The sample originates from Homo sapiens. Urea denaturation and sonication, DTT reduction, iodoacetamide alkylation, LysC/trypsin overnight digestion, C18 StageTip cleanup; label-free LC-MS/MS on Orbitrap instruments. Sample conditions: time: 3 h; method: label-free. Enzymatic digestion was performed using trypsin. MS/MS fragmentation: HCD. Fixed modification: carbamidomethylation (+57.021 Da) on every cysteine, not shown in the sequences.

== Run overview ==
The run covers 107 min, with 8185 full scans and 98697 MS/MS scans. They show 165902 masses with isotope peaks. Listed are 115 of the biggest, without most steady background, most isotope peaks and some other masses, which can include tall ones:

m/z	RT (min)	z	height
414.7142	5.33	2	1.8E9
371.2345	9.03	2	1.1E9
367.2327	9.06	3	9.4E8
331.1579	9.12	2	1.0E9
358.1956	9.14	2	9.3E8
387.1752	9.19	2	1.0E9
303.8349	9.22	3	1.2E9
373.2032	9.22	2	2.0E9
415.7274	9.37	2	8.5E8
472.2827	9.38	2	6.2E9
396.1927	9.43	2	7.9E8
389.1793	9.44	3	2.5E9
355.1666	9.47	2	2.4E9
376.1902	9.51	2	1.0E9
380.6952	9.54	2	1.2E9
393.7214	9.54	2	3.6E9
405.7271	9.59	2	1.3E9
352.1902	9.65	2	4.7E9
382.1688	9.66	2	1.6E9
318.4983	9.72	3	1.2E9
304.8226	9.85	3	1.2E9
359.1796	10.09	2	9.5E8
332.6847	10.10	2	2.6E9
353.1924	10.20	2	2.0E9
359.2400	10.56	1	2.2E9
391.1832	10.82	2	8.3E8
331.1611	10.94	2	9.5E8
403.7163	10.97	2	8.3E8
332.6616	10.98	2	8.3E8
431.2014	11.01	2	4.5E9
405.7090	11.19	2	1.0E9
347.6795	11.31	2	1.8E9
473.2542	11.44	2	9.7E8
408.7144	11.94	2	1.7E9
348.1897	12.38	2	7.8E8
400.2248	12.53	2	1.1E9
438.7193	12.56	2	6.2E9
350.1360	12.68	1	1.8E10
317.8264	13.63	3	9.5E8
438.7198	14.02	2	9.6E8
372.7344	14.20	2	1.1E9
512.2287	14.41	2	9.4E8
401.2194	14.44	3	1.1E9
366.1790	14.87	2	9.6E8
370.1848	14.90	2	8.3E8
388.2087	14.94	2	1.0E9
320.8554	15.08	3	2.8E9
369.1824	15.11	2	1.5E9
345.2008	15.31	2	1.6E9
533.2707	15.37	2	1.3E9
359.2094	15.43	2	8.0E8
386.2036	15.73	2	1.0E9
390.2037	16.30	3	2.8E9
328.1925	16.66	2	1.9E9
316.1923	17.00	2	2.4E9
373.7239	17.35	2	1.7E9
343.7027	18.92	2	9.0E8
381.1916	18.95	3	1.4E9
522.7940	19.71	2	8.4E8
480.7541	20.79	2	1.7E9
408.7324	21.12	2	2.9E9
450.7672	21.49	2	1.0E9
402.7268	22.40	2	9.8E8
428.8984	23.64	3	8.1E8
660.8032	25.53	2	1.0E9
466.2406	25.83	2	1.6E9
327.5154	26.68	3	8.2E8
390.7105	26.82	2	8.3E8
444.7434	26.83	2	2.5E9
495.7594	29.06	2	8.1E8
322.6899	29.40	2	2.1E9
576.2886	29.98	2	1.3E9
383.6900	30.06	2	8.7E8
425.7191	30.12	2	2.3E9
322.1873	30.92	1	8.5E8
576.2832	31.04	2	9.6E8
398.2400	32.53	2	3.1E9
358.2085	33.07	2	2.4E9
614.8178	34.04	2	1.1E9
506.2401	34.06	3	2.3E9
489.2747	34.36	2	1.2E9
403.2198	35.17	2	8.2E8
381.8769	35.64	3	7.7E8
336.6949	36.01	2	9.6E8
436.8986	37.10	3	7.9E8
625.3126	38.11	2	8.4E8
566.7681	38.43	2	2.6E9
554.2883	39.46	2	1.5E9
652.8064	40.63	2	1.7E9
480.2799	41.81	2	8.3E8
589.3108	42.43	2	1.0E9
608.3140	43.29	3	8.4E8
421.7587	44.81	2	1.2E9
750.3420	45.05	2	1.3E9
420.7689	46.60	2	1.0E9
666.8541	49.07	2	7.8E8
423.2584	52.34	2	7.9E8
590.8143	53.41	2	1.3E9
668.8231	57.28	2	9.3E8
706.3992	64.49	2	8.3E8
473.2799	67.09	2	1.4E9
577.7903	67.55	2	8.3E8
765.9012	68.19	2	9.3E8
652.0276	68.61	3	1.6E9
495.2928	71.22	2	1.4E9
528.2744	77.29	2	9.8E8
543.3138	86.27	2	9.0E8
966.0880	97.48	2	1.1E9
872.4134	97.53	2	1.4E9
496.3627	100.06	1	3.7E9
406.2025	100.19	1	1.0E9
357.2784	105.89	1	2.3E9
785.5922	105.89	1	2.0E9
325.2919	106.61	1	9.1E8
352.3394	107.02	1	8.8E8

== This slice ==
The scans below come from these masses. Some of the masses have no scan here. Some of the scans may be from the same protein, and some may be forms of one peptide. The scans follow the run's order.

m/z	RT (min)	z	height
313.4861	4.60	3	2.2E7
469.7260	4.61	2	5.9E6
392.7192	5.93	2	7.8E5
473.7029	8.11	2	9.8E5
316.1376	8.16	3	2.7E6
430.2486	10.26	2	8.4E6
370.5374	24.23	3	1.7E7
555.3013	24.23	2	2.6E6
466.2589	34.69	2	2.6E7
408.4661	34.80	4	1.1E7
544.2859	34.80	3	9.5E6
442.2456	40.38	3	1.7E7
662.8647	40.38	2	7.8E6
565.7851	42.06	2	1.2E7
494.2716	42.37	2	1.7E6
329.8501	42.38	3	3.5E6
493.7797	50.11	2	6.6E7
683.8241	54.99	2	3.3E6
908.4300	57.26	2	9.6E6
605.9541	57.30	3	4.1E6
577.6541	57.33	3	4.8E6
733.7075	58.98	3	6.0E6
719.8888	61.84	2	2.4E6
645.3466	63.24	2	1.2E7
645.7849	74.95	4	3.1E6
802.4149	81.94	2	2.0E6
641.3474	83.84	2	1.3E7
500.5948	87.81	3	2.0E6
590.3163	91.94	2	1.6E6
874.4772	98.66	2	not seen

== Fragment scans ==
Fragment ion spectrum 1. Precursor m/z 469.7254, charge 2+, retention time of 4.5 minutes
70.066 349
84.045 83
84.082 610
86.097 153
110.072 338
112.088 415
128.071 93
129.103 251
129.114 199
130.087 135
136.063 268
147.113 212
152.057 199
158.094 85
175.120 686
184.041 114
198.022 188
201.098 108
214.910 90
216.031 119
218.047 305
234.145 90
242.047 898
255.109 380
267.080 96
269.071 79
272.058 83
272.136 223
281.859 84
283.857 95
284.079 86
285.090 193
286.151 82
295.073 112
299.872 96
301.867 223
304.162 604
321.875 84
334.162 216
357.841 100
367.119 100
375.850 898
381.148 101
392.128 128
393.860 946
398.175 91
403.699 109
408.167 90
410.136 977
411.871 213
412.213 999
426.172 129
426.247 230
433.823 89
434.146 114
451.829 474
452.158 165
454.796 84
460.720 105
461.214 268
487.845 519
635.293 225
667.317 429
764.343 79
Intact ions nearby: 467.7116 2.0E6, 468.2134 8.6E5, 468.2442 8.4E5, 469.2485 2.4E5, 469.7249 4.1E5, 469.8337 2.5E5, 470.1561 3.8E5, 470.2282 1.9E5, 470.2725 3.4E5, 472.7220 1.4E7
Fragment ions: {"175.120": "y1 +R", "304.162": "y2 +E", "667.317": "y5 +PHE", "334.162": "y5^2", "412.213": "y6^2 +R", "272.136": "b2 +DR", "635.293": "b5 +PHE", "158.094": "y1-NH3", "286.151": "y2-H2O", "403.699": "y6-NH3^2", "255.109": "b2-NH3", "460.720": "precursor-H2O^2", "461.214": "precursor-NH3^2", "70.066": "imm. P", "84.045": "imm. E-H2O", "110.072": "imm. H", "112.088": "imm. R-NH3", "129.114": "imm. R"}
Matches:
1) DRPHEER, probability 95%

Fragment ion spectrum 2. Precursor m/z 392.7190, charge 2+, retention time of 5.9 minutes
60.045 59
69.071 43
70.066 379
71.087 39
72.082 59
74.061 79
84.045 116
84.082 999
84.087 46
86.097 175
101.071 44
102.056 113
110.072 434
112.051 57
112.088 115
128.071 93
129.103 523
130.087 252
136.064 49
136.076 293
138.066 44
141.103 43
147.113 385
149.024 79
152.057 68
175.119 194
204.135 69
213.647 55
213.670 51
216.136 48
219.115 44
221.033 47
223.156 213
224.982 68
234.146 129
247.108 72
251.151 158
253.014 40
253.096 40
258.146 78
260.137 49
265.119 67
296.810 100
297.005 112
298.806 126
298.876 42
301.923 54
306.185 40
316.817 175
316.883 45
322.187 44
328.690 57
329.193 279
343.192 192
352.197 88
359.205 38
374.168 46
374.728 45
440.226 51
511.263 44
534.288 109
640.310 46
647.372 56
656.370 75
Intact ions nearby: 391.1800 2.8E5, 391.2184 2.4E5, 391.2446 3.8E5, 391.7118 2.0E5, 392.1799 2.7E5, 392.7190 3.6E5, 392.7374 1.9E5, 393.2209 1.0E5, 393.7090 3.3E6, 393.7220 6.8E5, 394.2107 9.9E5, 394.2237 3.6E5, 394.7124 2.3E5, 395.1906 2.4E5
Fragment ions: {"147.113": "y1 +K", "234.146": "y2 +S", "534.288": "y5 +AQT", "647.372": "y6 +I", "251.151": "b2 +HI", "322.187": "b3 +A", "129.103": "y1-H2O", "130.087": "y1-NH3", "216.136": "y2-H2O", "223.156": "a2", "60.045": "imm. S", "74.061": "imm. T", "84.045": "imm. Q-NH3", "84.082": "imm. K-NH3", "86.097": "imm. L/I", "101.071": "imm. Q", "110.072": "imm. H"}
Matches:
1) HIAQTSK, probability 98%

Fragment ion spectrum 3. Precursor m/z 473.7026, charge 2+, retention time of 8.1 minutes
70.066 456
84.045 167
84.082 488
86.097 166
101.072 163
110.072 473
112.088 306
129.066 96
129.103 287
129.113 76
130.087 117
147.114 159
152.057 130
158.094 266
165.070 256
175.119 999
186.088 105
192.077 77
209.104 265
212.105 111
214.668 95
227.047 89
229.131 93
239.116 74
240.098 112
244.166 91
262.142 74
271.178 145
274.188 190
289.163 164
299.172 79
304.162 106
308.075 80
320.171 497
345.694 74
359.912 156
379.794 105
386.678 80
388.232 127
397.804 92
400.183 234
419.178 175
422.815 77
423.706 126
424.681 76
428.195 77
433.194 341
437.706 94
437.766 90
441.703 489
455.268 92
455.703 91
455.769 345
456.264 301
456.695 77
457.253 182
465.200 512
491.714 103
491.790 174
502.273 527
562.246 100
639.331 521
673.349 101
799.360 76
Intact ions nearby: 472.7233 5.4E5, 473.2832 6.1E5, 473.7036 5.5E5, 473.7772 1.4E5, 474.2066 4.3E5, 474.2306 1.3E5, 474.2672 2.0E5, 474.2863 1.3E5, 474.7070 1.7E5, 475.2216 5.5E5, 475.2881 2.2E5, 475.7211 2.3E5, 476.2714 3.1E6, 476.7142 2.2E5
Fragment ions: {"175.119": "y1 +R", "289.163": "y2 +N", "388.232": "y3 +V", "502.273": "y4 +N", "639.331": "y5 +H", "320.171": "y5^2", "799.360": "y6 +C", "400.183": "y6^2", "308.075": "b2 +M[Oxidation]C", "158.094": "y1-NH3", "441.703": "precursor-CH4SO^2", "110.072": "imm. H", "112.088": "imm. R-NH3", "129.113": "imm. R"}
Matches:
1) M[Oxidation]CHNVNR, probability 99%

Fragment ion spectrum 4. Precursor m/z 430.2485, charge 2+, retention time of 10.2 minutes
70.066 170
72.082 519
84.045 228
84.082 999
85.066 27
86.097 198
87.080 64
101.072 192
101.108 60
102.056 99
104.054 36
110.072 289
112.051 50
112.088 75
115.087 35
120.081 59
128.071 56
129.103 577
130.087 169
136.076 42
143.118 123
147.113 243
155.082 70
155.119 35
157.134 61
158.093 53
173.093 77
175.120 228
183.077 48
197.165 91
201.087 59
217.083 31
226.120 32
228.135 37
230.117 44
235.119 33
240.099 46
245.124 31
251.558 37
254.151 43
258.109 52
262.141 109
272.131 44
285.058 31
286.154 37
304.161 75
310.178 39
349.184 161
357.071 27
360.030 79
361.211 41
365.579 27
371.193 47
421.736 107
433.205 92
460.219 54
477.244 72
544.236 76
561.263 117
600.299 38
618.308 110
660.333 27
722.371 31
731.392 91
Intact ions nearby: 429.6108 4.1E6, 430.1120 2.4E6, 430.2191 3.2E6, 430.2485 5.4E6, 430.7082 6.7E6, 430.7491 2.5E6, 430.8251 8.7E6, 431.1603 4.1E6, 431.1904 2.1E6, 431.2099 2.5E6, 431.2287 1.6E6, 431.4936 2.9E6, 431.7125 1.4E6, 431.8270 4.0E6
Fragment ions: {"147.113": "y1 +K", "262.141": "y2 +D", "361.211": "y3 +V", "618.308": "y5 +EQ", "731.392": "y6 +I", "129.103": "y1-H2O", "130.087": "y1-NH3", "600.299": "y5-H2O", "101.108": "a1", "421.736": "precursor-NH3^2", "371.193": "int IEQ", "72.082": "imm. V", "84.045": "imm. E-H2O", "84.082": "imm. K-NH3", "86.097": "imm. L/I", "101.072": "imm. Q", "102.056": "imm. E"}
Matches:
1) KIEQVDK, probability 95%

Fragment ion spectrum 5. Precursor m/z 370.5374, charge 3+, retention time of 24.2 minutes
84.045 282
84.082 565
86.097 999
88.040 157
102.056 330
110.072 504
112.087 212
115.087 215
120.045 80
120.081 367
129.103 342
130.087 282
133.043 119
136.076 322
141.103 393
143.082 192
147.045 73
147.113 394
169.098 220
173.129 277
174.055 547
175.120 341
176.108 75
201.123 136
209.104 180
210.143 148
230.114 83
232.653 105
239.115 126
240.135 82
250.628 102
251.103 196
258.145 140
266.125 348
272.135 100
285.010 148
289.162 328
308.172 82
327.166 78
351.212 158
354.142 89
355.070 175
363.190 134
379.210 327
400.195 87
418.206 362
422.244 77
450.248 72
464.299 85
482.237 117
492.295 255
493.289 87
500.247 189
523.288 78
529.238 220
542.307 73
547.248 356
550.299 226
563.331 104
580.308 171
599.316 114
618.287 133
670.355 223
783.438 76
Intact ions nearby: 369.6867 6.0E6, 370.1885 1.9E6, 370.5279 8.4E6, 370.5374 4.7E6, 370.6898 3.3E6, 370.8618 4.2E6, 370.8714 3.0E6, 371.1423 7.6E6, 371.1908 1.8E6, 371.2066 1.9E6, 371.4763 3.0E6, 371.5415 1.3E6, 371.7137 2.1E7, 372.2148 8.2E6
Fragment ions: {"147.113": "y1 +K", "363.190": "y3 +TD", "500.247": "y4 +H", "250.628": "y4^2", "599.316": "y5 +V", "670.355": "y6 +A", "783.438": "y7 +L", "169.098": "b2 +PA", "240.135": "b3 +A", "327.166": "b4 +S", "129.103": "y1-H2O", "130.087": "y1-NH3", "482.237": "y4-H2O", "422.244": "b5-H2O", "141.103": "a2", "230.114": "int AAS", "308.172": "int AVH", "354.142": "int HTD", "84.082": "imm. K-NH3", "86.097": "imm. L/I", "88.040": "imm. D", "110.072": "imm. H"}
Matches:
1) PAASLAVHTDK, probability 99%

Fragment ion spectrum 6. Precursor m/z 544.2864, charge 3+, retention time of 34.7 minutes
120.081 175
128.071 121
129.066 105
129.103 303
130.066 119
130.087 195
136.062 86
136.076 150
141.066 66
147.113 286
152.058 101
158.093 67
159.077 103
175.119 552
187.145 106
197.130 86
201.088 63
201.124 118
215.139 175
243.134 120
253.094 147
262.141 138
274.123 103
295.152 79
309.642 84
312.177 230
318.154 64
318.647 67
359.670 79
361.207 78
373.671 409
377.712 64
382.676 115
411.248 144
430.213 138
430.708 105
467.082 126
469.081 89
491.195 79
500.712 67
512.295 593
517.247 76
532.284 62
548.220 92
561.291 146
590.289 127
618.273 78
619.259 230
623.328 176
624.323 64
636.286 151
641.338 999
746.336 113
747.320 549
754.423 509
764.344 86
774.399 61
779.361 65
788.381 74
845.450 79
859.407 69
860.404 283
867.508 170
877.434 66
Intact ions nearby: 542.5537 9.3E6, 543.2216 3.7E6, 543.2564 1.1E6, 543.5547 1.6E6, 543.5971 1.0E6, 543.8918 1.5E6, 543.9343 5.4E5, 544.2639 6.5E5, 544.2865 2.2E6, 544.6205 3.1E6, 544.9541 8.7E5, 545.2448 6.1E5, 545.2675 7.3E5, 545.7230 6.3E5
Fragment ions: {"175.119": "y1 +R", "312.177": "y2 +H", "411.248": "y3 +V", "512.295": "y4 +T", "641.338": "y5 +E", "754.423": "y6 +L", "377.712": "y6^2", "867.508": "y7 +L", "636.286": "b7", "318.647": "b7^2", "764.344": "b8 +Q", "382.676": "b8^2", "877.434": "b9 +L", "295.152": "y2-NH3", "623.328": "y5-H2O", "548.220": "b6-NH3", "274.123": "b6-H2O^2", "618.273": "b7-H2O", "619.259": "b7-NH3", "309.642": "b7-H2O^2", "746.336": "b8-H2O", "747.320": "b8-NH3", "373.671": "b8-H2O^2", "860.404": "b9-NH3", "430.213": "b9-H2O^2", "430.708": "b9-NH3^2", "158.093": "a2", "129.066": "int GA", "201.124": "int TV", "215.139": "int LE-CO", "243.134": "int LE"}
Matches:
1) QGQGHGAQLLETVHR, probability 99%

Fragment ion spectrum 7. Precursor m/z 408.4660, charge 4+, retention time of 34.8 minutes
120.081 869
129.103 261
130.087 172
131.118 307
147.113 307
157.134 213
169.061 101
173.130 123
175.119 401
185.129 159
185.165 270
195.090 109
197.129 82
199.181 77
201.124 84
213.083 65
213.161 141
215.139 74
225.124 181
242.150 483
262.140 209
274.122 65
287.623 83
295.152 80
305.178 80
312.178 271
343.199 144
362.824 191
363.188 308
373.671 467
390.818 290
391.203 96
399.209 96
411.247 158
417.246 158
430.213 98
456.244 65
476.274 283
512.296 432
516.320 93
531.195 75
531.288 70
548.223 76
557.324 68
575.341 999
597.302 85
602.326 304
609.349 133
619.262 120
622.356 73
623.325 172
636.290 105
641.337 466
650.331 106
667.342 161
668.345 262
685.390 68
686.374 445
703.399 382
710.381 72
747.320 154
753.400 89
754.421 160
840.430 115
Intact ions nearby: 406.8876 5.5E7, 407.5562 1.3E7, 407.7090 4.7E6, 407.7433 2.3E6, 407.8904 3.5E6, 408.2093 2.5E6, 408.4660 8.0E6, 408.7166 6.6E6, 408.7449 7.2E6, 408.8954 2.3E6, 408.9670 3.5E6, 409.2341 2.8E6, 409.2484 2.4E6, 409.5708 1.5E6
The same neutral mass as scan 6, at another charge and at about the same time. Recurring here: that scan's b7, y1, y2, y3, y4, y5 and y6.
Fragment ions: {"175.119": "y1 +R", "312.178": "y2 +H", "411.247": "y3 +V", "512.296": "y4 +T", "641.337": "y5 +E", "754.421": "y6 +L", "636.290": "b7", "295.152": "y2-NH3", "623.325": "y5-H2O", "169.061": "b2-NH3", "548.223": "b6-NH3", "274.122": "b6-H2O^2", "619.262": "b7-NH3", "747.320": "b8-NH3", "373.671": "b8-H2O^2", "430.213": "b9-H2O^2"}
Matches:
1) QGQGHGAQLLETVHR, probability 99%

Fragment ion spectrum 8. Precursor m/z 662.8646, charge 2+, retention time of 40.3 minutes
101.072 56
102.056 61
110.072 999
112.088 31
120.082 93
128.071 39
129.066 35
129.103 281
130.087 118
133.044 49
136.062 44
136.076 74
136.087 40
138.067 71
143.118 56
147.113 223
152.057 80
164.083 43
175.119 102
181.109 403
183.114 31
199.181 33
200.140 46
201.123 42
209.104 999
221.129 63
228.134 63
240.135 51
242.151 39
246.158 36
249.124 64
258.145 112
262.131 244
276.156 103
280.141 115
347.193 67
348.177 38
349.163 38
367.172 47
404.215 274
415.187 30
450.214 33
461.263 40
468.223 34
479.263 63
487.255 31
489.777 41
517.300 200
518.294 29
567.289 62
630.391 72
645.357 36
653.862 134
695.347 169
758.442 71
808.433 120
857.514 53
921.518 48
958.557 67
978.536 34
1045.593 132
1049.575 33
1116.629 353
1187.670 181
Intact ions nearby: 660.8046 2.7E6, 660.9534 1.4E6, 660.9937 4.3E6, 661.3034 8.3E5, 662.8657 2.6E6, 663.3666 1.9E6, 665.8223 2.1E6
Fragment ions: {"147.113": "y1 +K", "276.156": "y2 +E", "347.193": "y3 +A", "404.215": "y4 +G", "517.300": "y5 +L", "758.442": "y7 +QI", "857.514": "y8 +V", "958.557": "y9 +T", "1045.593": "y10 +S", "1116.629": "y11 +A", "1187.670": "y12 +A", "209.104": "b2 +HA", "280.141": "b3 +A", "367.172": "b4 +S", "468.223": "b5 +T", "567.289": "b6 +V", "695.347": "b7 +Q", "348.177": "b7^2", "808.433": "b8 +I", "921.518": "b9 +L", "461.263": "b9^2", "978.536": "b10 +G", "489.777": "b10^2", "1049.575": "b11 +A", "129.103": "y1-H2O", "130.087": "y1-NH3", "258.145": "y2-H2O", "262.131": "b3-H2O", "349.163": "b4-H2O", "450.214": "b5-H2O", "181.109": "a2", "653.862": "precursor-H2O^2", "129.066": "int GA", "183.114": "int TV-H2O", "200.140": "int VQ-CO", "201.123": "int TV", "228.134": "int VQ", "242.151": "int QI", "101.072": "imm. Q", "102.056": "imm. E", "110.072": "imm. H"}
Matches:
1) HAASTVQILGAEK, probability 99%

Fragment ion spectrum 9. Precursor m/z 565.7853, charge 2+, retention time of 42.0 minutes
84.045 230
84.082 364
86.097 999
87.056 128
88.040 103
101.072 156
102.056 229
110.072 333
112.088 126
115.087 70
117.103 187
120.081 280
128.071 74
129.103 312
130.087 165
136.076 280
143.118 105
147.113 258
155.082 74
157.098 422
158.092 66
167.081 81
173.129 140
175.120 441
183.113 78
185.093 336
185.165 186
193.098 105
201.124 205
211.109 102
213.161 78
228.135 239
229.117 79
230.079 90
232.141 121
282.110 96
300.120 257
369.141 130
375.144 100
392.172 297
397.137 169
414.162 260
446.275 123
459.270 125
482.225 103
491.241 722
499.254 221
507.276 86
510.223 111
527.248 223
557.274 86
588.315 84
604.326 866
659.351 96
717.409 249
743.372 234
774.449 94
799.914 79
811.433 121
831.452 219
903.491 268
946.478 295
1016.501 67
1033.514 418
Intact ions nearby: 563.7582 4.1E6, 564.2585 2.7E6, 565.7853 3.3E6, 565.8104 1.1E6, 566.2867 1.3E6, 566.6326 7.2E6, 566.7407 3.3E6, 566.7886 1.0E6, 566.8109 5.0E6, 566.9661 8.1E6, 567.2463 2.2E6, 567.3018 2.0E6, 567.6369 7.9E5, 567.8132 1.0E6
Fragment ions: {"175.120": "y1 +R", "232.141": "y2 +G", "392.172": "y3 +C", "491.241": "y4 +V", "604.326": "y5 +I", "717.409": "y6 +L", "831.452": "y7 +N", "946.478": "y8 +D", "1033.514": "y9 +S", "185.093": "b2 +PS", "300.120": "b3 +D", "414.162": "b4 +N", "527.248": "b5 +L", "158.092": "y1-NH3", "375.144": "y3-NH3", "167.081": "b2-H2O", "282.110": "b3-H2O", "397.137": "b4-NH3", "510.223": "b5-NH3", "157.098": "a2", "499.254": "a5", "557.274": "precursor-NH3^2", "185.165": "int IV-CO", "213.161": "int IV", "228.135": "int NL", "230.079": "int DN", "86.097": "imm. L/I", "87.056": "imm. N", "88.040": "imm. D", "112.088": "imm. R-NH3"}
Matches:
1) PSDNLIVCGR, probability 99%

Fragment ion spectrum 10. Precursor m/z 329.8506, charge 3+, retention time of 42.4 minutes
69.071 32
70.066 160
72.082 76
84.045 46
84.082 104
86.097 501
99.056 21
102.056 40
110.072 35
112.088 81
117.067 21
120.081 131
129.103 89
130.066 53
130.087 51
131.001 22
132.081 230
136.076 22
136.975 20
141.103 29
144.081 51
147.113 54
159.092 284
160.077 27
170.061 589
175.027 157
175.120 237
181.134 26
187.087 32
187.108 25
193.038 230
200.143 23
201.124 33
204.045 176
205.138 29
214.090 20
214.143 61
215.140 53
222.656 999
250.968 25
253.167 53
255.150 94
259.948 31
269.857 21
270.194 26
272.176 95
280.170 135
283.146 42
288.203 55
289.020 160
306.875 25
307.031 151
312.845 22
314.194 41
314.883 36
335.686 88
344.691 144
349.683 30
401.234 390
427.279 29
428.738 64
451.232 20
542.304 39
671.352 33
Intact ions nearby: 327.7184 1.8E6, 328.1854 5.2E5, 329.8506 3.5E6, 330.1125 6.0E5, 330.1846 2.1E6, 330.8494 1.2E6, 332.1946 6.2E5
Fragment ions: {"175.120": "y1 +R", "222.656": "y3^2 +LR", "280.170": "y4^2 +D", "344.691": "y5^2 +E", "401.234": "y6^2 +I", "314.194": "y2-NH3", "427.279": "y3-NH3", "214.143": "y3-NH3^2", "542.304": "y4-NH3", "671.352": "y5-NH3", "335.686": "y5-H2O^2", "272.176": "a2", "270.194": "int LR", "84.045": "imm. E-H2O", "86.097": "imm. L/I", "102.056": "imm. E", "112.088": "imm. R-NH3", "159.092": "imm. W"}
Matches:
1) WIEDLRR, probability 99%

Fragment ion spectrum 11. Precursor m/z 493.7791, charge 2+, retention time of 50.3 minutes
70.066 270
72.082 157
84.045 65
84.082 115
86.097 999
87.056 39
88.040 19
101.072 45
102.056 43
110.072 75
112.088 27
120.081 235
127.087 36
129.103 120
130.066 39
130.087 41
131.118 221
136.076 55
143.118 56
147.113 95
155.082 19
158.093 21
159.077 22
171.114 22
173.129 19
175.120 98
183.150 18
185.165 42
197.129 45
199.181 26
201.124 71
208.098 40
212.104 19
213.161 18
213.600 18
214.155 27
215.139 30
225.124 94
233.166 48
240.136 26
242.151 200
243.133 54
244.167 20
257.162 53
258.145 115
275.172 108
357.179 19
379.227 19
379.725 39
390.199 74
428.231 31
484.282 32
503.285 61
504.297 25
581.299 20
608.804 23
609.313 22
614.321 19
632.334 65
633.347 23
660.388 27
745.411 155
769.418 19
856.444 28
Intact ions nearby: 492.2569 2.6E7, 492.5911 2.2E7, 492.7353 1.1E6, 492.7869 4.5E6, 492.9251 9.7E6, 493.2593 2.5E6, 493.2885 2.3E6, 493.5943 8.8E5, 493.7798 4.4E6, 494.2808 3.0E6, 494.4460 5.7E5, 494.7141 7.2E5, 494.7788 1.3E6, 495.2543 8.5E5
Fragment ions: {"147.113": "y1 +K", "275.172": "y2 +Q", "390.199": "y3 +D", "503.285": "y4 +I", "745.411": "y6 +LE", "242.151": "b2 +LQ", "484.282": "b4 +LE", "129.103": "y1-H2O", "130.087": "y1-NH3", "257.162": "y2-H2O", "258.145": "y2-NH3", "614.321": "y5-H2O", "856.444": "y7-NH3", "428.231": "y7-H2O^2", "225.124": "b2-NH3", "214.155": "a2", "215.139": "int LE-CO", "243.133": "int LE", "357.179": "int IDQ", "84.045": "imm. E-H2O", "84.082": "imm. K-NH3", "86.097": "imm. L/I", "88.040": "imm. D", "101.072": "imm. Q", "102.056": "imm. E"}
Matches:
1) LQLEIDQK, probability 90%

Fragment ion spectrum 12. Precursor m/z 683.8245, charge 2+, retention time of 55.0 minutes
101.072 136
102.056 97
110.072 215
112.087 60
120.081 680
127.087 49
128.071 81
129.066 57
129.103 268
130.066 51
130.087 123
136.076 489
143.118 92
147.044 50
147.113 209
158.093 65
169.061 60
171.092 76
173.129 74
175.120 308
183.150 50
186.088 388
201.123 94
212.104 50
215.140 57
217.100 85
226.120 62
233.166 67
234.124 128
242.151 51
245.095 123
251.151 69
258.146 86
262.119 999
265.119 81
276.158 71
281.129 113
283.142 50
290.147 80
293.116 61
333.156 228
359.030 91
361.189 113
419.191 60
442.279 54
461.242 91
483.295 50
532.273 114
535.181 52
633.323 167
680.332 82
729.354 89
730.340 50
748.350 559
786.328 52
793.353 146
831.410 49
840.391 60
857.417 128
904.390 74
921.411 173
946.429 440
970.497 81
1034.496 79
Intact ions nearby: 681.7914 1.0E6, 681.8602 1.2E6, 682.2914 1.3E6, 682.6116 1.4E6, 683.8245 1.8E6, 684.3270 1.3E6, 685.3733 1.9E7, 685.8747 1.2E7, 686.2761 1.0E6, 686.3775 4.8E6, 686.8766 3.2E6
Fragment ions: {"175.120": "y1 +R", "290.147": "y2 +D", "419.191": "y3 +E", "532.273": "y4 +I", "793.353": "y6 +NM[Oxidation]", "921.411": "y7 +Q", "1034.496": "y8 +L", "186.088": "b2 +AN", "333.156": "b3 +F", "729.354": "y6-CH4SO", "857.417": "y7-CH4SO", "904.390": "y7-NH3", "970.497": "y8-CH4SO", "169.061": "b2-NH3", "158.093": "a2", "101.072": "imm. Q", "102.056": "imm. E", "112.087": "imm. R-NH3", "120.081": "imm. F"}
Matches:
1) ANFLQNM[Oxidation]IEDR, probability 99%

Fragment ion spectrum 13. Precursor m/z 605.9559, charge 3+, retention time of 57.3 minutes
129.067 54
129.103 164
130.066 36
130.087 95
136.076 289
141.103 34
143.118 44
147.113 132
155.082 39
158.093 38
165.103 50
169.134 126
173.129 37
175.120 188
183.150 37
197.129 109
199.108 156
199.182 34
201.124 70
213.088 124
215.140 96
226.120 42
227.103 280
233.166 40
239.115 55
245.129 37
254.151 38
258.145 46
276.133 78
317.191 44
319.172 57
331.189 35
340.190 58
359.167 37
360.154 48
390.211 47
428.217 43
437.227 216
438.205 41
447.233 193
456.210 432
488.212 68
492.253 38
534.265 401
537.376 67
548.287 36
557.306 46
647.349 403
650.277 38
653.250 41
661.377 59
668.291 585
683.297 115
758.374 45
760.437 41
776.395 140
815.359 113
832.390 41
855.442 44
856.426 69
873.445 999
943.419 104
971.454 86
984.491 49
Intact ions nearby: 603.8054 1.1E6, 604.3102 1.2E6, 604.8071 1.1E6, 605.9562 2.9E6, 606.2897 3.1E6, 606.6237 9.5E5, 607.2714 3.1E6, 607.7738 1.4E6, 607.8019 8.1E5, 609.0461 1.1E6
Fragment ions: {"175.120": "y1 +R", "319.172": "y3 +GS", "390.211": "y4 +A", "447.233": "y5 +G", "534.265": "y6 +S", "647.349": "y7 +L", "776.395": "y8 +E", "873.445": "y9 +P", "437.227": "y9^2", "197.129": "b2 +PV", "254.151": "b3 +G", "456.210": "b5 +SD", "668.291": "b7 +PD", "815.359": "b8 +F", "943.419": "b9 +Q", "158.093": "y1-NH3", "855.442": "y9-H2O", "856.426": "y9-NH3", "428.217": "y9-H2O^2", "492.253": "y10-H2O^2", "438.205": "b5-H2O", "650.277": "b7-H2O", "169.134": "a2", "129.067": "int GA", "173.129": "int LS-CO", "199.108": "int PE-CO", "201.124": "int LS", "213.088": "int DP", "226.120": "int QP", "227.103": "int PE", "258.145": "int LSG", "276.133": "int FQ", "340.190": "int PEL", "360.154": "int PDF", "488.212": "int PDFQ"}
Matches:
1) PVGSDPDFQPELSGAGSR, probability 99%

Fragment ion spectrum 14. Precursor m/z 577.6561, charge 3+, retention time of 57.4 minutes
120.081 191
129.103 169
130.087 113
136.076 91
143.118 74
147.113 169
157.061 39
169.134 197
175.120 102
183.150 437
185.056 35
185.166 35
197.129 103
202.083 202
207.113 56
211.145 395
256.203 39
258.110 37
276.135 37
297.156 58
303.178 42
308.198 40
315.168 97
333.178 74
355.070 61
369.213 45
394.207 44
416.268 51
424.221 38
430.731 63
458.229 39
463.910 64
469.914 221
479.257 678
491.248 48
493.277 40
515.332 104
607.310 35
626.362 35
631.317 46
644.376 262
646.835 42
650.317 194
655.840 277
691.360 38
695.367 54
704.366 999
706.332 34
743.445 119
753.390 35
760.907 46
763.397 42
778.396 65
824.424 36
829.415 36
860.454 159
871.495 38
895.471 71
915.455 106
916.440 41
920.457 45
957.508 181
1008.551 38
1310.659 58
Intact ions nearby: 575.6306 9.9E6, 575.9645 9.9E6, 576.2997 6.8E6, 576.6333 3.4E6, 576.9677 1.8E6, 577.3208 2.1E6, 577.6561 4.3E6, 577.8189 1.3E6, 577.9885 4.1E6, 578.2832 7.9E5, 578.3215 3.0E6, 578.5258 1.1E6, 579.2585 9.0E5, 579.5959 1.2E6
Fragment ions: {"147.113": "y1 +K", "333.178": "y3 +GE", "491.248": "y5 +SA", "691.360": "y7 +SL", "778.396": "y8 +S", "915.455": "y9 +H", "458.229": "y9^2", "607.310": "y12^2 +AQV", "1310.659": "y13 +P", "655.840": "y13^2", "704.366": "y14^2 +P", "469.914": "y14^3", "760.907": "y15^2 +L", "211.145": "b2 +LP", "129.103": "y1-H2O", "130.087": "y1-NH3", "315.168": "y3-H2O", "646.835": "y13-H2O^2", "695.367": "y14-H2O^2", "183.150": "a2", "258.110": "int AGE", "297.156": "int PAQ", "308.198": "int PLP", "394.207": "int PPAQ", "493.277": "int PPAQV"}
Matches:
1) LPLPPAQVHSSLSAGEK, probability 90%

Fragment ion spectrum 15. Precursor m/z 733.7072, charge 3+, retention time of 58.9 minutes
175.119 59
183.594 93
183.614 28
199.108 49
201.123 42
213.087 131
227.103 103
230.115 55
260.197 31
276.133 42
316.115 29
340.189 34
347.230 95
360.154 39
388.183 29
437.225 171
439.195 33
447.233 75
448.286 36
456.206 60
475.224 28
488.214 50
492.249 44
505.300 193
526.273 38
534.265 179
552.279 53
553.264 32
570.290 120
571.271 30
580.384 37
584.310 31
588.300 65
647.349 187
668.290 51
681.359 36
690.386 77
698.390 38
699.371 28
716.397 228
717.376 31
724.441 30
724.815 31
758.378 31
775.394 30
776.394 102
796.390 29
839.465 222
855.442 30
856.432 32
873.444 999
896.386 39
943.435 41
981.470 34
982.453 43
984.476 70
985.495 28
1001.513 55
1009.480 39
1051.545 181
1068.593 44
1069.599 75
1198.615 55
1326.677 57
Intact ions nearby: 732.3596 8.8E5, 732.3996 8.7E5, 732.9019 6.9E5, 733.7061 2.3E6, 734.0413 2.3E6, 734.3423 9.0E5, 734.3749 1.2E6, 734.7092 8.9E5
Relative to scan 13, this peptide measures about 383.25 Da heavier. Shared peaks include that scan's y1, y5, y6, y7, y8, y9 and y9^2. Shifted by that mass: that scan's b2 to 580.384 (b6 here), b5 to 839.465 (b9 here), b7 to 1051.545 (b11 here), b8 to 1198.615 (b12 here), b9 to 1326.677 (b13 here).
Fragment ions: {"175.119": "y1 +R", "447.233": "y5", "534.265": "y6 +S", "647.349": "y7 +L", "776.394": "y8 +E", "873.444": "y9 +P", "437.225": "y9^2", "1001.513": "y10 +Q", "580.384": "b6", "724.441": "b8 +GS", "839.465": "b9 +D", "1051.545": "b11 +PD", "526.273": "b11^2", "1198.615": "b12 +F", "1326.677": "b13 +Q", "758.378": "y8-H2O", "855.442": "y9-H2O", "984.476": "y10-NH3", "492.249": "y10-H2O^2", "199.108": "int PE-CO", "201.123": "int LS", "213.087": "int DP", "227.103": "int PE", "276.133": "int FQ", "340.189": "int PEL", "360.154": "int PDF", "488.214": "int PDFQ", "553.264": "int PVGSDP"}
Matches:
1) VGVKPVGSDPDFQPELSGAGSR, probability 99%

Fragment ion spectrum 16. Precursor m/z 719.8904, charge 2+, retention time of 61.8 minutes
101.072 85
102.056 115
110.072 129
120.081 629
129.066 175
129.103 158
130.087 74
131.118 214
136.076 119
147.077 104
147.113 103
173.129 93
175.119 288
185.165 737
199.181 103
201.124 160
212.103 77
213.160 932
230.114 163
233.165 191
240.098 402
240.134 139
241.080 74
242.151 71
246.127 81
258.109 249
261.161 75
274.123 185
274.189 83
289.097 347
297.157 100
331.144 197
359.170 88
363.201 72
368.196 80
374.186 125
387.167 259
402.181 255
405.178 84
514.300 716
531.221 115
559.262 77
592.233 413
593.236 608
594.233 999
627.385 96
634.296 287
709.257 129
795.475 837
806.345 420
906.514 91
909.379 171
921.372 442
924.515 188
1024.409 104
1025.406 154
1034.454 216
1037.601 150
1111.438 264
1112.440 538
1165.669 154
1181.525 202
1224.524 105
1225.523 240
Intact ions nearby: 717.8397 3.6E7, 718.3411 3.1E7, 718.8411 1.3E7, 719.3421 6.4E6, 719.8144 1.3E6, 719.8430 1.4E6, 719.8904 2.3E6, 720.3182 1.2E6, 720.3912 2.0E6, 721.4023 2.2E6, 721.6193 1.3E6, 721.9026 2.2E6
Fragment ions: {"147.113": "y1 +K", "514.300": "y5", "627.385": "y6 +L", "795.475": "y8 +PA", "924.515": "y9 +E", "1037.601": "y10 +L", "1165.669": "y12 +GA", "274.123": "b2 +LC", "331.144": "b3 +G", "402.181": "b4 +A", "129.103": "y1-H2O", "130.087": "y1-NH3", "201.124": "y2-NH3", "906.514": "y9-H2O", "246.127": "a2", "374.186": "a4", "242.151": "int GAL", "289.097": "int CGA", "297.157": "int PAQ", "368.196": "int PAQA", "101.072": "imm. Q", "102.056": "imm. E"}
Matches:
1) LCGALEPALPAQAK, probability 99%

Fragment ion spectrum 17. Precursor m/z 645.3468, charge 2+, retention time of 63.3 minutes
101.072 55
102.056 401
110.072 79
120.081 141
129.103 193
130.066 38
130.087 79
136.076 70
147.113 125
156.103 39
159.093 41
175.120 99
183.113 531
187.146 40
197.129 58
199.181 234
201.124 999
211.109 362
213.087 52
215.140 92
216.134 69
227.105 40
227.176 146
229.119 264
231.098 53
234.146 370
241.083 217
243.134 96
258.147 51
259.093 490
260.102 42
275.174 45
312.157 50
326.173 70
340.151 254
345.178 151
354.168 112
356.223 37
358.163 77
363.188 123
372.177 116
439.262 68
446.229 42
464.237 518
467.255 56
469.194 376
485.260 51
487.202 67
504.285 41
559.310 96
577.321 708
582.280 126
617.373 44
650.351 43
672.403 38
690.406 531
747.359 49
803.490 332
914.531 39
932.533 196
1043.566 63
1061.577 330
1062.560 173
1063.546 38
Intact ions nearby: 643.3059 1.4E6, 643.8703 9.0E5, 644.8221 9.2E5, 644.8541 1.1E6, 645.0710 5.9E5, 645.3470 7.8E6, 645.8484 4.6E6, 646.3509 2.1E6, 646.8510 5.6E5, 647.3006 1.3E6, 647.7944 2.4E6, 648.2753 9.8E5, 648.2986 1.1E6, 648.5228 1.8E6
Fragment ions: {"147.113": "y1 +K", "234.146": "y2 +S", "363.188": "y3 +E", "464.237": "y4 +T", "577.321": "y5 +L", "690.406": "y6 +I", "803.490": "y7 +L", "932.533": "y8 +E", "1061.577": "y9 +E", "229.119": "b2 +EV", "358.163": "b3 +E", "487.202": "b4 +E", "129.103": "y1-H2O", "130.087": "y1-NH3", "216.134": "y2-H2O", "345.178": "y3-H2O", "446.229": "y4-H2O", "559.310": "y5-H2O", "1043.566": "y9-H2O", "211.109": "b2-H2O", "340.151": "b3-H2O", "469.194": "b4-H2O", "582.280": "b5-H2O", "102.056": "a1", "201.124": "a2", "187.146": "int LT-CO", "197.129": "int LT-H2O", "199.181": "int LI-CO", "213.087": "int TE-H2O", "215.140": "int LT", "227.176": "int LI", "231.098": "int TE", "241.083": "int EE-H2O", "243.134": "int EL", "259.093": "int EE", "354.168": "int EEL-H2O", "372.177": "int EEL", "485.260": "int EELI"}
Matches:
1) EVEELILTESK, probability 99%

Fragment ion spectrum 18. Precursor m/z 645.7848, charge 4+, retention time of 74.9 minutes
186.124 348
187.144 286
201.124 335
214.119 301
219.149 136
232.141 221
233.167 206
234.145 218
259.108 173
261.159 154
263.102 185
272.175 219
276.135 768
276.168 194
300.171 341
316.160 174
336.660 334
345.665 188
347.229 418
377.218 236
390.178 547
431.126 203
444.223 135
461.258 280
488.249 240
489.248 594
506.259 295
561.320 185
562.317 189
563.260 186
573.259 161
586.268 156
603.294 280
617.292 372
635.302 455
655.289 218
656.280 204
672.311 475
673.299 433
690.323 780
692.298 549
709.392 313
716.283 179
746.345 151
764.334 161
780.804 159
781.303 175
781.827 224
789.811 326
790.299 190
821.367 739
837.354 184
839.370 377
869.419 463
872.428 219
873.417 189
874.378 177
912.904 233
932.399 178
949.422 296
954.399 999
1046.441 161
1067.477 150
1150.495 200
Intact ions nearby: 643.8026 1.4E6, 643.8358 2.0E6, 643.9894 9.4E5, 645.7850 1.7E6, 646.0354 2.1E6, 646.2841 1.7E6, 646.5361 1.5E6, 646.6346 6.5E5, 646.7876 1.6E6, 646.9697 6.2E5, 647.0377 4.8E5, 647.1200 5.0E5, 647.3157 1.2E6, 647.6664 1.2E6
Fragment ions: no ion series assigned
Matches: unidentified

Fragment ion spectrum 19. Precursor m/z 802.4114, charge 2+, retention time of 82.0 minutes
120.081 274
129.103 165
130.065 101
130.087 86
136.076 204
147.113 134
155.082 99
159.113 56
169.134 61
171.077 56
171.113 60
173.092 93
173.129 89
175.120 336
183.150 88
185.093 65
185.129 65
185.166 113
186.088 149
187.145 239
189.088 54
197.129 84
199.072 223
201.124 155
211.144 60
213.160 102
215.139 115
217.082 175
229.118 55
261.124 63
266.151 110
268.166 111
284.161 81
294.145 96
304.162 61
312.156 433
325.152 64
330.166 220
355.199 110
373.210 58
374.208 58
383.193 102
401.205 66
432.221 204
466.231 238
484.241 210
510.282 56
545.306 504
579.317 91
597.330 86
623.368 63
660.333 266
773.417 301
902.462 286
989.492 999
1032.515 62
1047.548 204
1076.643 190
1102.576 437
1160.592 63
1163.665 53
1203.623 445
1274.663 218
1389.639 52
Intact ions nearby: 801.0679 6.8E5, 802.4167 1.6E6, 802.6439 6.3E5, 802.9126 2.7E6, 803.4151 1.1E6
Fragment ions: {"175.120": "y1 +R", "304.162": "y2 +E", "432.221": "y4 +GA", "545.306": "y5 +L", "660.333": "y6 +D", "773.417": "y7 +L", "902.462": "y8 +E", "989.492": "y9 +S", "1102.576": "y10 +L", "1203.623": "y11 +T", "1274.663": "y12 +A", "217.082": "b2 +ES", "330.166": "b3 +L", "401.205": "b4 +A", "199.072": "b2-H2O", "312.156": "b3-H2O", "383.193": "b4-H2O", "484.241": "b5-H2O", "597.330": "b6-H2O", "189.088": "a2", "373.210": "a4", "155.082": "int AT-H2O", "171.113": "int LG", "173.092": "int AT", "173.129": "int SL-CO", "185.129": "int LA", "187.145": "int TL-CO", "197.129": "int TL-H2O", "201.124": "int SL", "215.139": "int TL", "229.118": "int LD"}
Matches:
1) ESLATLSELDLGAER, probability 99%

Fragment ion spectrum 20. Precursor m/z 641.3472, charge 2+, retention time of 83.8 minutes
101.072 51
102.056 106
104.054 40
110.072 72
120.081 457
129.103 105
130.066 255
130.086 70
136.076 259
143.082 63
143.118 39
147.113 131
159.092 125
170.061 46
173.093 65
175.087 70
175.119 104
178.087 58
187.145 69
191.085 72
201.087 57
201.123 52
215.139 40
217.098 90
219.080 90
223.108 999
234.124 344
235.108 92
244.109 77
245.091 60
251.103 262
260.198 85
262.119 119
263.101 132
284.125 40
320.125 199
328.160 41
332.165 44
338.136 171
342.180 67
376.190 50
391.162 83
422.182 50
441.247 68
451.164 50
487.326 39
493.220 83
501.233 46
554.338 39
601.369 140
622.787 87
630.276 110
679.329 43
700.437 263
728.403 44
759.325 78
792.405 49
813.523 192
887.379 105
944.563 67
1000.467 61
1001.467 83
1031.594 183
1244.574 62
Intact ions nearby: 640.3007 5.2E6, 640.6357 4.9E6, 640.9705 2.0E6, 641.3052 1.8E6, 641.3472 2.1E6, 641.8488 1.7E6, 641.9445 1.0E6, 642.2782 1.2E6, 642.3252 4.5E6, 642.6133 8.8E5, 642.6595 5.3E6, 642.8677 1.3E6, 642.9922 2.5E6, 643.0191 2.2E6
Fragment ions: {"147.113": "y1 +K", "260.198": "y2 +L", "487.326": "y4 +NL", "601.369": "y5 +N", "700.437": "y6 +V", "813.523": "y7 +I", "944.563": "y8 +M", "1031.594": "y9 +S", "251.103": "b2 +SY", "338.136": "b3 +S", "129.103": "y1-H2O", "130.086": "y1-NH3", "320.125": "b3-H2O", "451.164": "b4-H2O", "223.108": "a2", "191.085": "int SM-CO", "219.080": "int SM", "332.165": "int SMI", "342.180": "int NNL", "441.247": "int IVNN", "104.054": "imm. M", "136.076": "imm. Y"}
Matches:
1) SYSMIVNNLLK, probability 99%

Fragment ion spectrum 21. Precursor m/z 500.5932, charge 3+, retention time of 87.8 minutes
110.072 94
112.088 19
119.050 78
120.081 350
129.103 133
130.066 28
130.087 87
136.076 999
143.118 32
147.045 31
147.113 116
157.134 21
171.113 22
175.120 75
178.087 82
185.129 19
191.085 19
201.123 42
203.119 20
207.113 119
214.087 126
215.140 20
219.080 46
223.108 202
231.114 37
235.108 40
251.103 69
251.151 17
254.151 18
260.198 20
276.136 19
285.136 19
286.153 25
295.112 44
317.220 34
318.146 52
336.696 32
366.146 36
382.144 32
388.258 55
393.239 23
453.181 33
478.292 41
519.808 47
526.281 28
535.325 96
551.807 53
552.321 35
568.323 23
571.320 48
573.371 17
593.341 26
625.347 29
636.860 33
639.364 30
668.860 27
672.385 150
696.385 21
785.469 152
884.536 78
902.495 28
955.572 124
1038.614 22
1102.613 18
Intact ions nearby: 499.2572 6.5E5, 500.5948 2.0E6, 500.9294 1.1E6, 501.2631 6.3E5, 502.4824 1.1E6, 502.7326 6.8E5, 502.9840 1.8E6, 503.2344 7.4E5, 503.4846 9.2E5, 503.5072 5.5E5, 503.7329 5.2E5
Fragment ions: {"147.113": "y1 +K", "260.198": "y2 +L", "317.220": "y3 +G", "388.258": "y4 +A", "535.325": "y5 +F", "672.385": "y6 +H", "336.696": "y6^2", "785.469": "y7 +I", "393.239": "y7^2", "884.536": "y8 +V", "955.572": "y9 +A", "478.292": "y9^2", "1102.613": "y10 +M[Oxidation]", "551.807": "y10^2", "625.347": "y11^2 +F", "668.860": "y12^2 +S", "251.103": "b2 +YS", "129.103": "y1-H2O", "130.087": "y1-NH3", "1038.614": "y10-CH4SO", "519.808": "y10-CH4SO^2", "593.341": "y11-CH4SO^2", "636.860": "y12-CH4SO^2", "223.108": "a2", "143.118": "int AV-CO", "171.113": "int AV", "191.085": "int M[Oxidation]A-CO", "207.113": "int SF-CO", "219.080": "int M[Oxidation]A", "235.108": "int SF", "251.151": "int IH", "276.136": "int FAG", "285.136": "int HF", "295.112": "int FM[Oxidation]", "318.146": "int M[Oxidation]AV", "382.144": "int SFM[Oxidation]", "453.181": "int SFM[Oxidation]A", "110.072": "imm. H", "120.081": "imm. F", "136.076": "imm. Y"}
Matches:
1) YSFM[Oxidation]AVIHFAGLK, probability 99%

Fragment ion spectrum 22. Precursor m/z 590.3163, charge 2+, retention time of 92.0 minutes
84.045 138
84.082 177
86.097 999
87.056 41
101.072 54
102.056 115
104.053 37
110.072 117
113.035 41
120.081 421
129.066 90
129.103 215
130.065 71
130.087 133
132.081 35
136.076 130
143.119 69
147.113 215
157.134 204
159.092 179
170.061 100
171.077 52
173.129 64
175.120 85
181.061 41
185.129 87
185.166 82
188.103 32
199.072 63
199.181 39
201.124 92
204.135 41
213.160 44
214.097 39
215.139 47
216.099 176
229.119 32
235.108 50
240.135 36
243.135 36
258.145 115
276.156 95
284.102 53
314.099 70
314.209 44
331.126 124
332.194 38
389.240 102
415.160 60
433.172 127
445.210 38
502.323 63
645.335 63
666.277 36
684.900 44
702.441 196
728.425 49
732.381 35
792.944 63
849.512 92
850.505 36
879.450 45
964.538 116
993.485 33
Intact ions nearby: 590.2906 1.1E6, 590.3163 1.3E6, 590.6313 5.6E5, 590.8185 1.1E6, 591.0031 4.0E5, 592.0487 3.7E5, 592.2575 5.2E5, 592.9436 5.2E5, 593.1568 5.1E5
Fragment ions: {"147.113": "y1 +K", "276.156": "y2 +E", "389.240": "y3 +L", "502.323": "y4 +L", "702.441": "y6 +LS", "849.512": "y7 +F", "964.538": "y8 +D", "216.099": "b2 +TN", "331.126": "b3 +D", "129.103": "y1-H2O", "130.087": "y1-NH3", "258.145": "y2-H2O", "199.072": "b2-NH3", "314.099": "b3-NH3", "188.103": "a2", "173.129": "int LS-CO", "201.124": "int LS", "215.139": "int LE-CO", "243.135": "int LE", "314.209": "int LSL", "84.045": "imm. E-H2O", "84.082": "imm. K-NH3", "86.097": "imm. L/I", "87.056": "imm. N", "102.056": "imm. E", "120.081": "imm. F"}
Matches:
1) TNDFLSLLEK, probability 99%

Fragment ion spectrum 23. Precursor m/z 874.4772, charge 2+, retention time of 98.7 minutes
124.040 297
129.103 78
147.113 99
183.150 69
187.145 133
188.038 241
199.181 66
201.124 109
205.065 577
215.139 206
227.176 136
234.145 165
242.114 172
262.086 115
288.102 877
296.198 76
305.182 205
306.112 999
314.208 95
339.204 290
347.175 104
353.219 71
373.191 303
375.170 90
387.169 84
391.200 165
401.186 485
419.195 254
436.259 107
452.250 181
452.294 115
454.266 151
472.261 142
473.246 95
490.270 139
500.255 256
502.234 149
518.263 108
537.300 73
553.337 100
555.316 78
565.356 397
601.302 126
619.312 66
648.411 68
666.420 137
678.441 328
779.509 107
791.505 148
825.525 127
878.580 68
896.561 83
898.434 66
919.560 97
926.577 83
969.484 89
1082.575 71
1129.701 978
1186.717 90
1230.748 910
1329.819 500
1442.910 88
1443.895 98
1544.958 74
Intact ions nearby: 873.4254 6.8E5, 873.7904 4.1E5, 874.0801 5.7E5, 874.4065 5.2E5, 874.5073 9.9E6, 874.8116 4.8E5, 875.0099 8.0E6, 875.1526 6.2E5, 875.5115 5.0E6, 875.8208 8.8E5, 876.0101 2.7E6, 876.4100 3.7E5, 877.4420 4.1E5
Fragment ions: {"898.434": "y8", "969.484": "y9 +A", "1082.575": "y10 +I", "227.176": "b2 +IL", "199.181": "a2"}
Matches:
1) ILLYYIAGSLSTMFR, probability 90%

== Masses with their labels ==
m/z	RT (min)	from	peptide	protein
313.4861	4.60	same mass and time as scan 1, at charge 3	DRPHEER	CBFB
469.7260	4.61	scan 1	DRPHEER	CBFB
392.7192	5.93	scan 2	HIAQTSK	TRIP11
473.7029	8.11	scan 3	M[Oxidation]CHNVNR	GMPS
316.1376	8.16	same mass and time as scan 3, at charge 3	M[Oxidation]CHNVNR	GMPS
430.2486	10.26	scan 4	KIEQVDK	NOP58
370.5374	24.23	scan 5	PAASLAVHTDK	PWP1
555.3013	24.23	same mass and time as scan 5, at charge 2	PAASLAVHTDK	PWP1
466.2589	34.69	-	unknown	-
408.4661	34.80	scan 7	QGQGHGAQLLETVHR	HAT1
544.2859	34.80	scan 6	QGQGHGAQLLETVHR	HAT1
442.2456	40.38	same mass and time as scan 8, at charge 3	HAASTVQILGAEK	NOP58
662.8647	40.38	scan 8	HAASTVQILGAEK	NOP58
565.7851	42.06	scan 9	PSDNLIVCGR	PWP1
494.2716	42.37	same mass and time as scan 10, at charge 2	WIEDLRR	RASAL3
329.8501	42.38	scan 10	WIEDLRR	RASAL3
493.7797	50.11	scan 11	LQLEIDQK	-
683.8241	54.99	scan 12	ANFLQNM[Oxidation]IEDR	SEC24A
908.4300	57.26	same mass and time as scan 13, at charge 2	PVGSDPDFQPELSGAGSR	TXNL1
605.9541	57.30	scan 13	PVGSDPDFQPELSGAGSR	TXNL1
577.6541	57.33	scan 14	LPLPPAQVHSSLSAGEK	RASAL3
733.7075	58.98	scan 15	VGVKPVGSDPDFQPELSGAGSR	TXNL1
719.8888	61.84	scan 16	LCGALEPALPAQAK	RASAL3
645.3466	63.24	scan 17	EVEELILTESK	API5
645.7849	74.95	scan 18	unknown	-
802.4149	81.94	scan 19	ESLATLSELDLGAER	RASAL3
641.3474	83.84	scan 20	SYSMIVNNLLK	CACYBP
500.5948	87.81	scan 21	YSFM[Oxidation]AVIHFAGLK	GALE
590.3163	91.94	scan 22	TNDFLSLLEK	HAT1
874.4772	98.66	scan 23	ILLYYIAGSLSTMFR	HAT1

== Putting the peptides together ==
- Scans 4 and 8: 2 peptides of Nucleolar protein 58 (NOP58, Q9Y2X3). These scans cover residues 311-323 and 444-450 of its 529 residues.
- Scans 5 and 9: 2 peptides of Periodic tryptophan protein 1 homolog (PWP1, Q13610). These scans cover residues 147-156 and 291-301 of its 501 residues.
- Scans 6, 7, 22 and 23: 3 peptides of Histone acetyltransferase type B catalytic subunit (HAT1, O14929). These scans cover residues 74-88, 123-132 and 248-262 of its 419 residues.
- Scans 10, 14, 16 and 19: 4 peptides of RAS protein activator like-3 (RASAL3, Q86YV0). These scans cover residues 230-244, 284-290, 446-459 and 750-766 of its 1011 residues.
- Scans 13 and 15: 2 peptides of Thioredoxin-like protein 1 (TXNL1, O43396). These scans cover residues 2-23 of its 289 residues.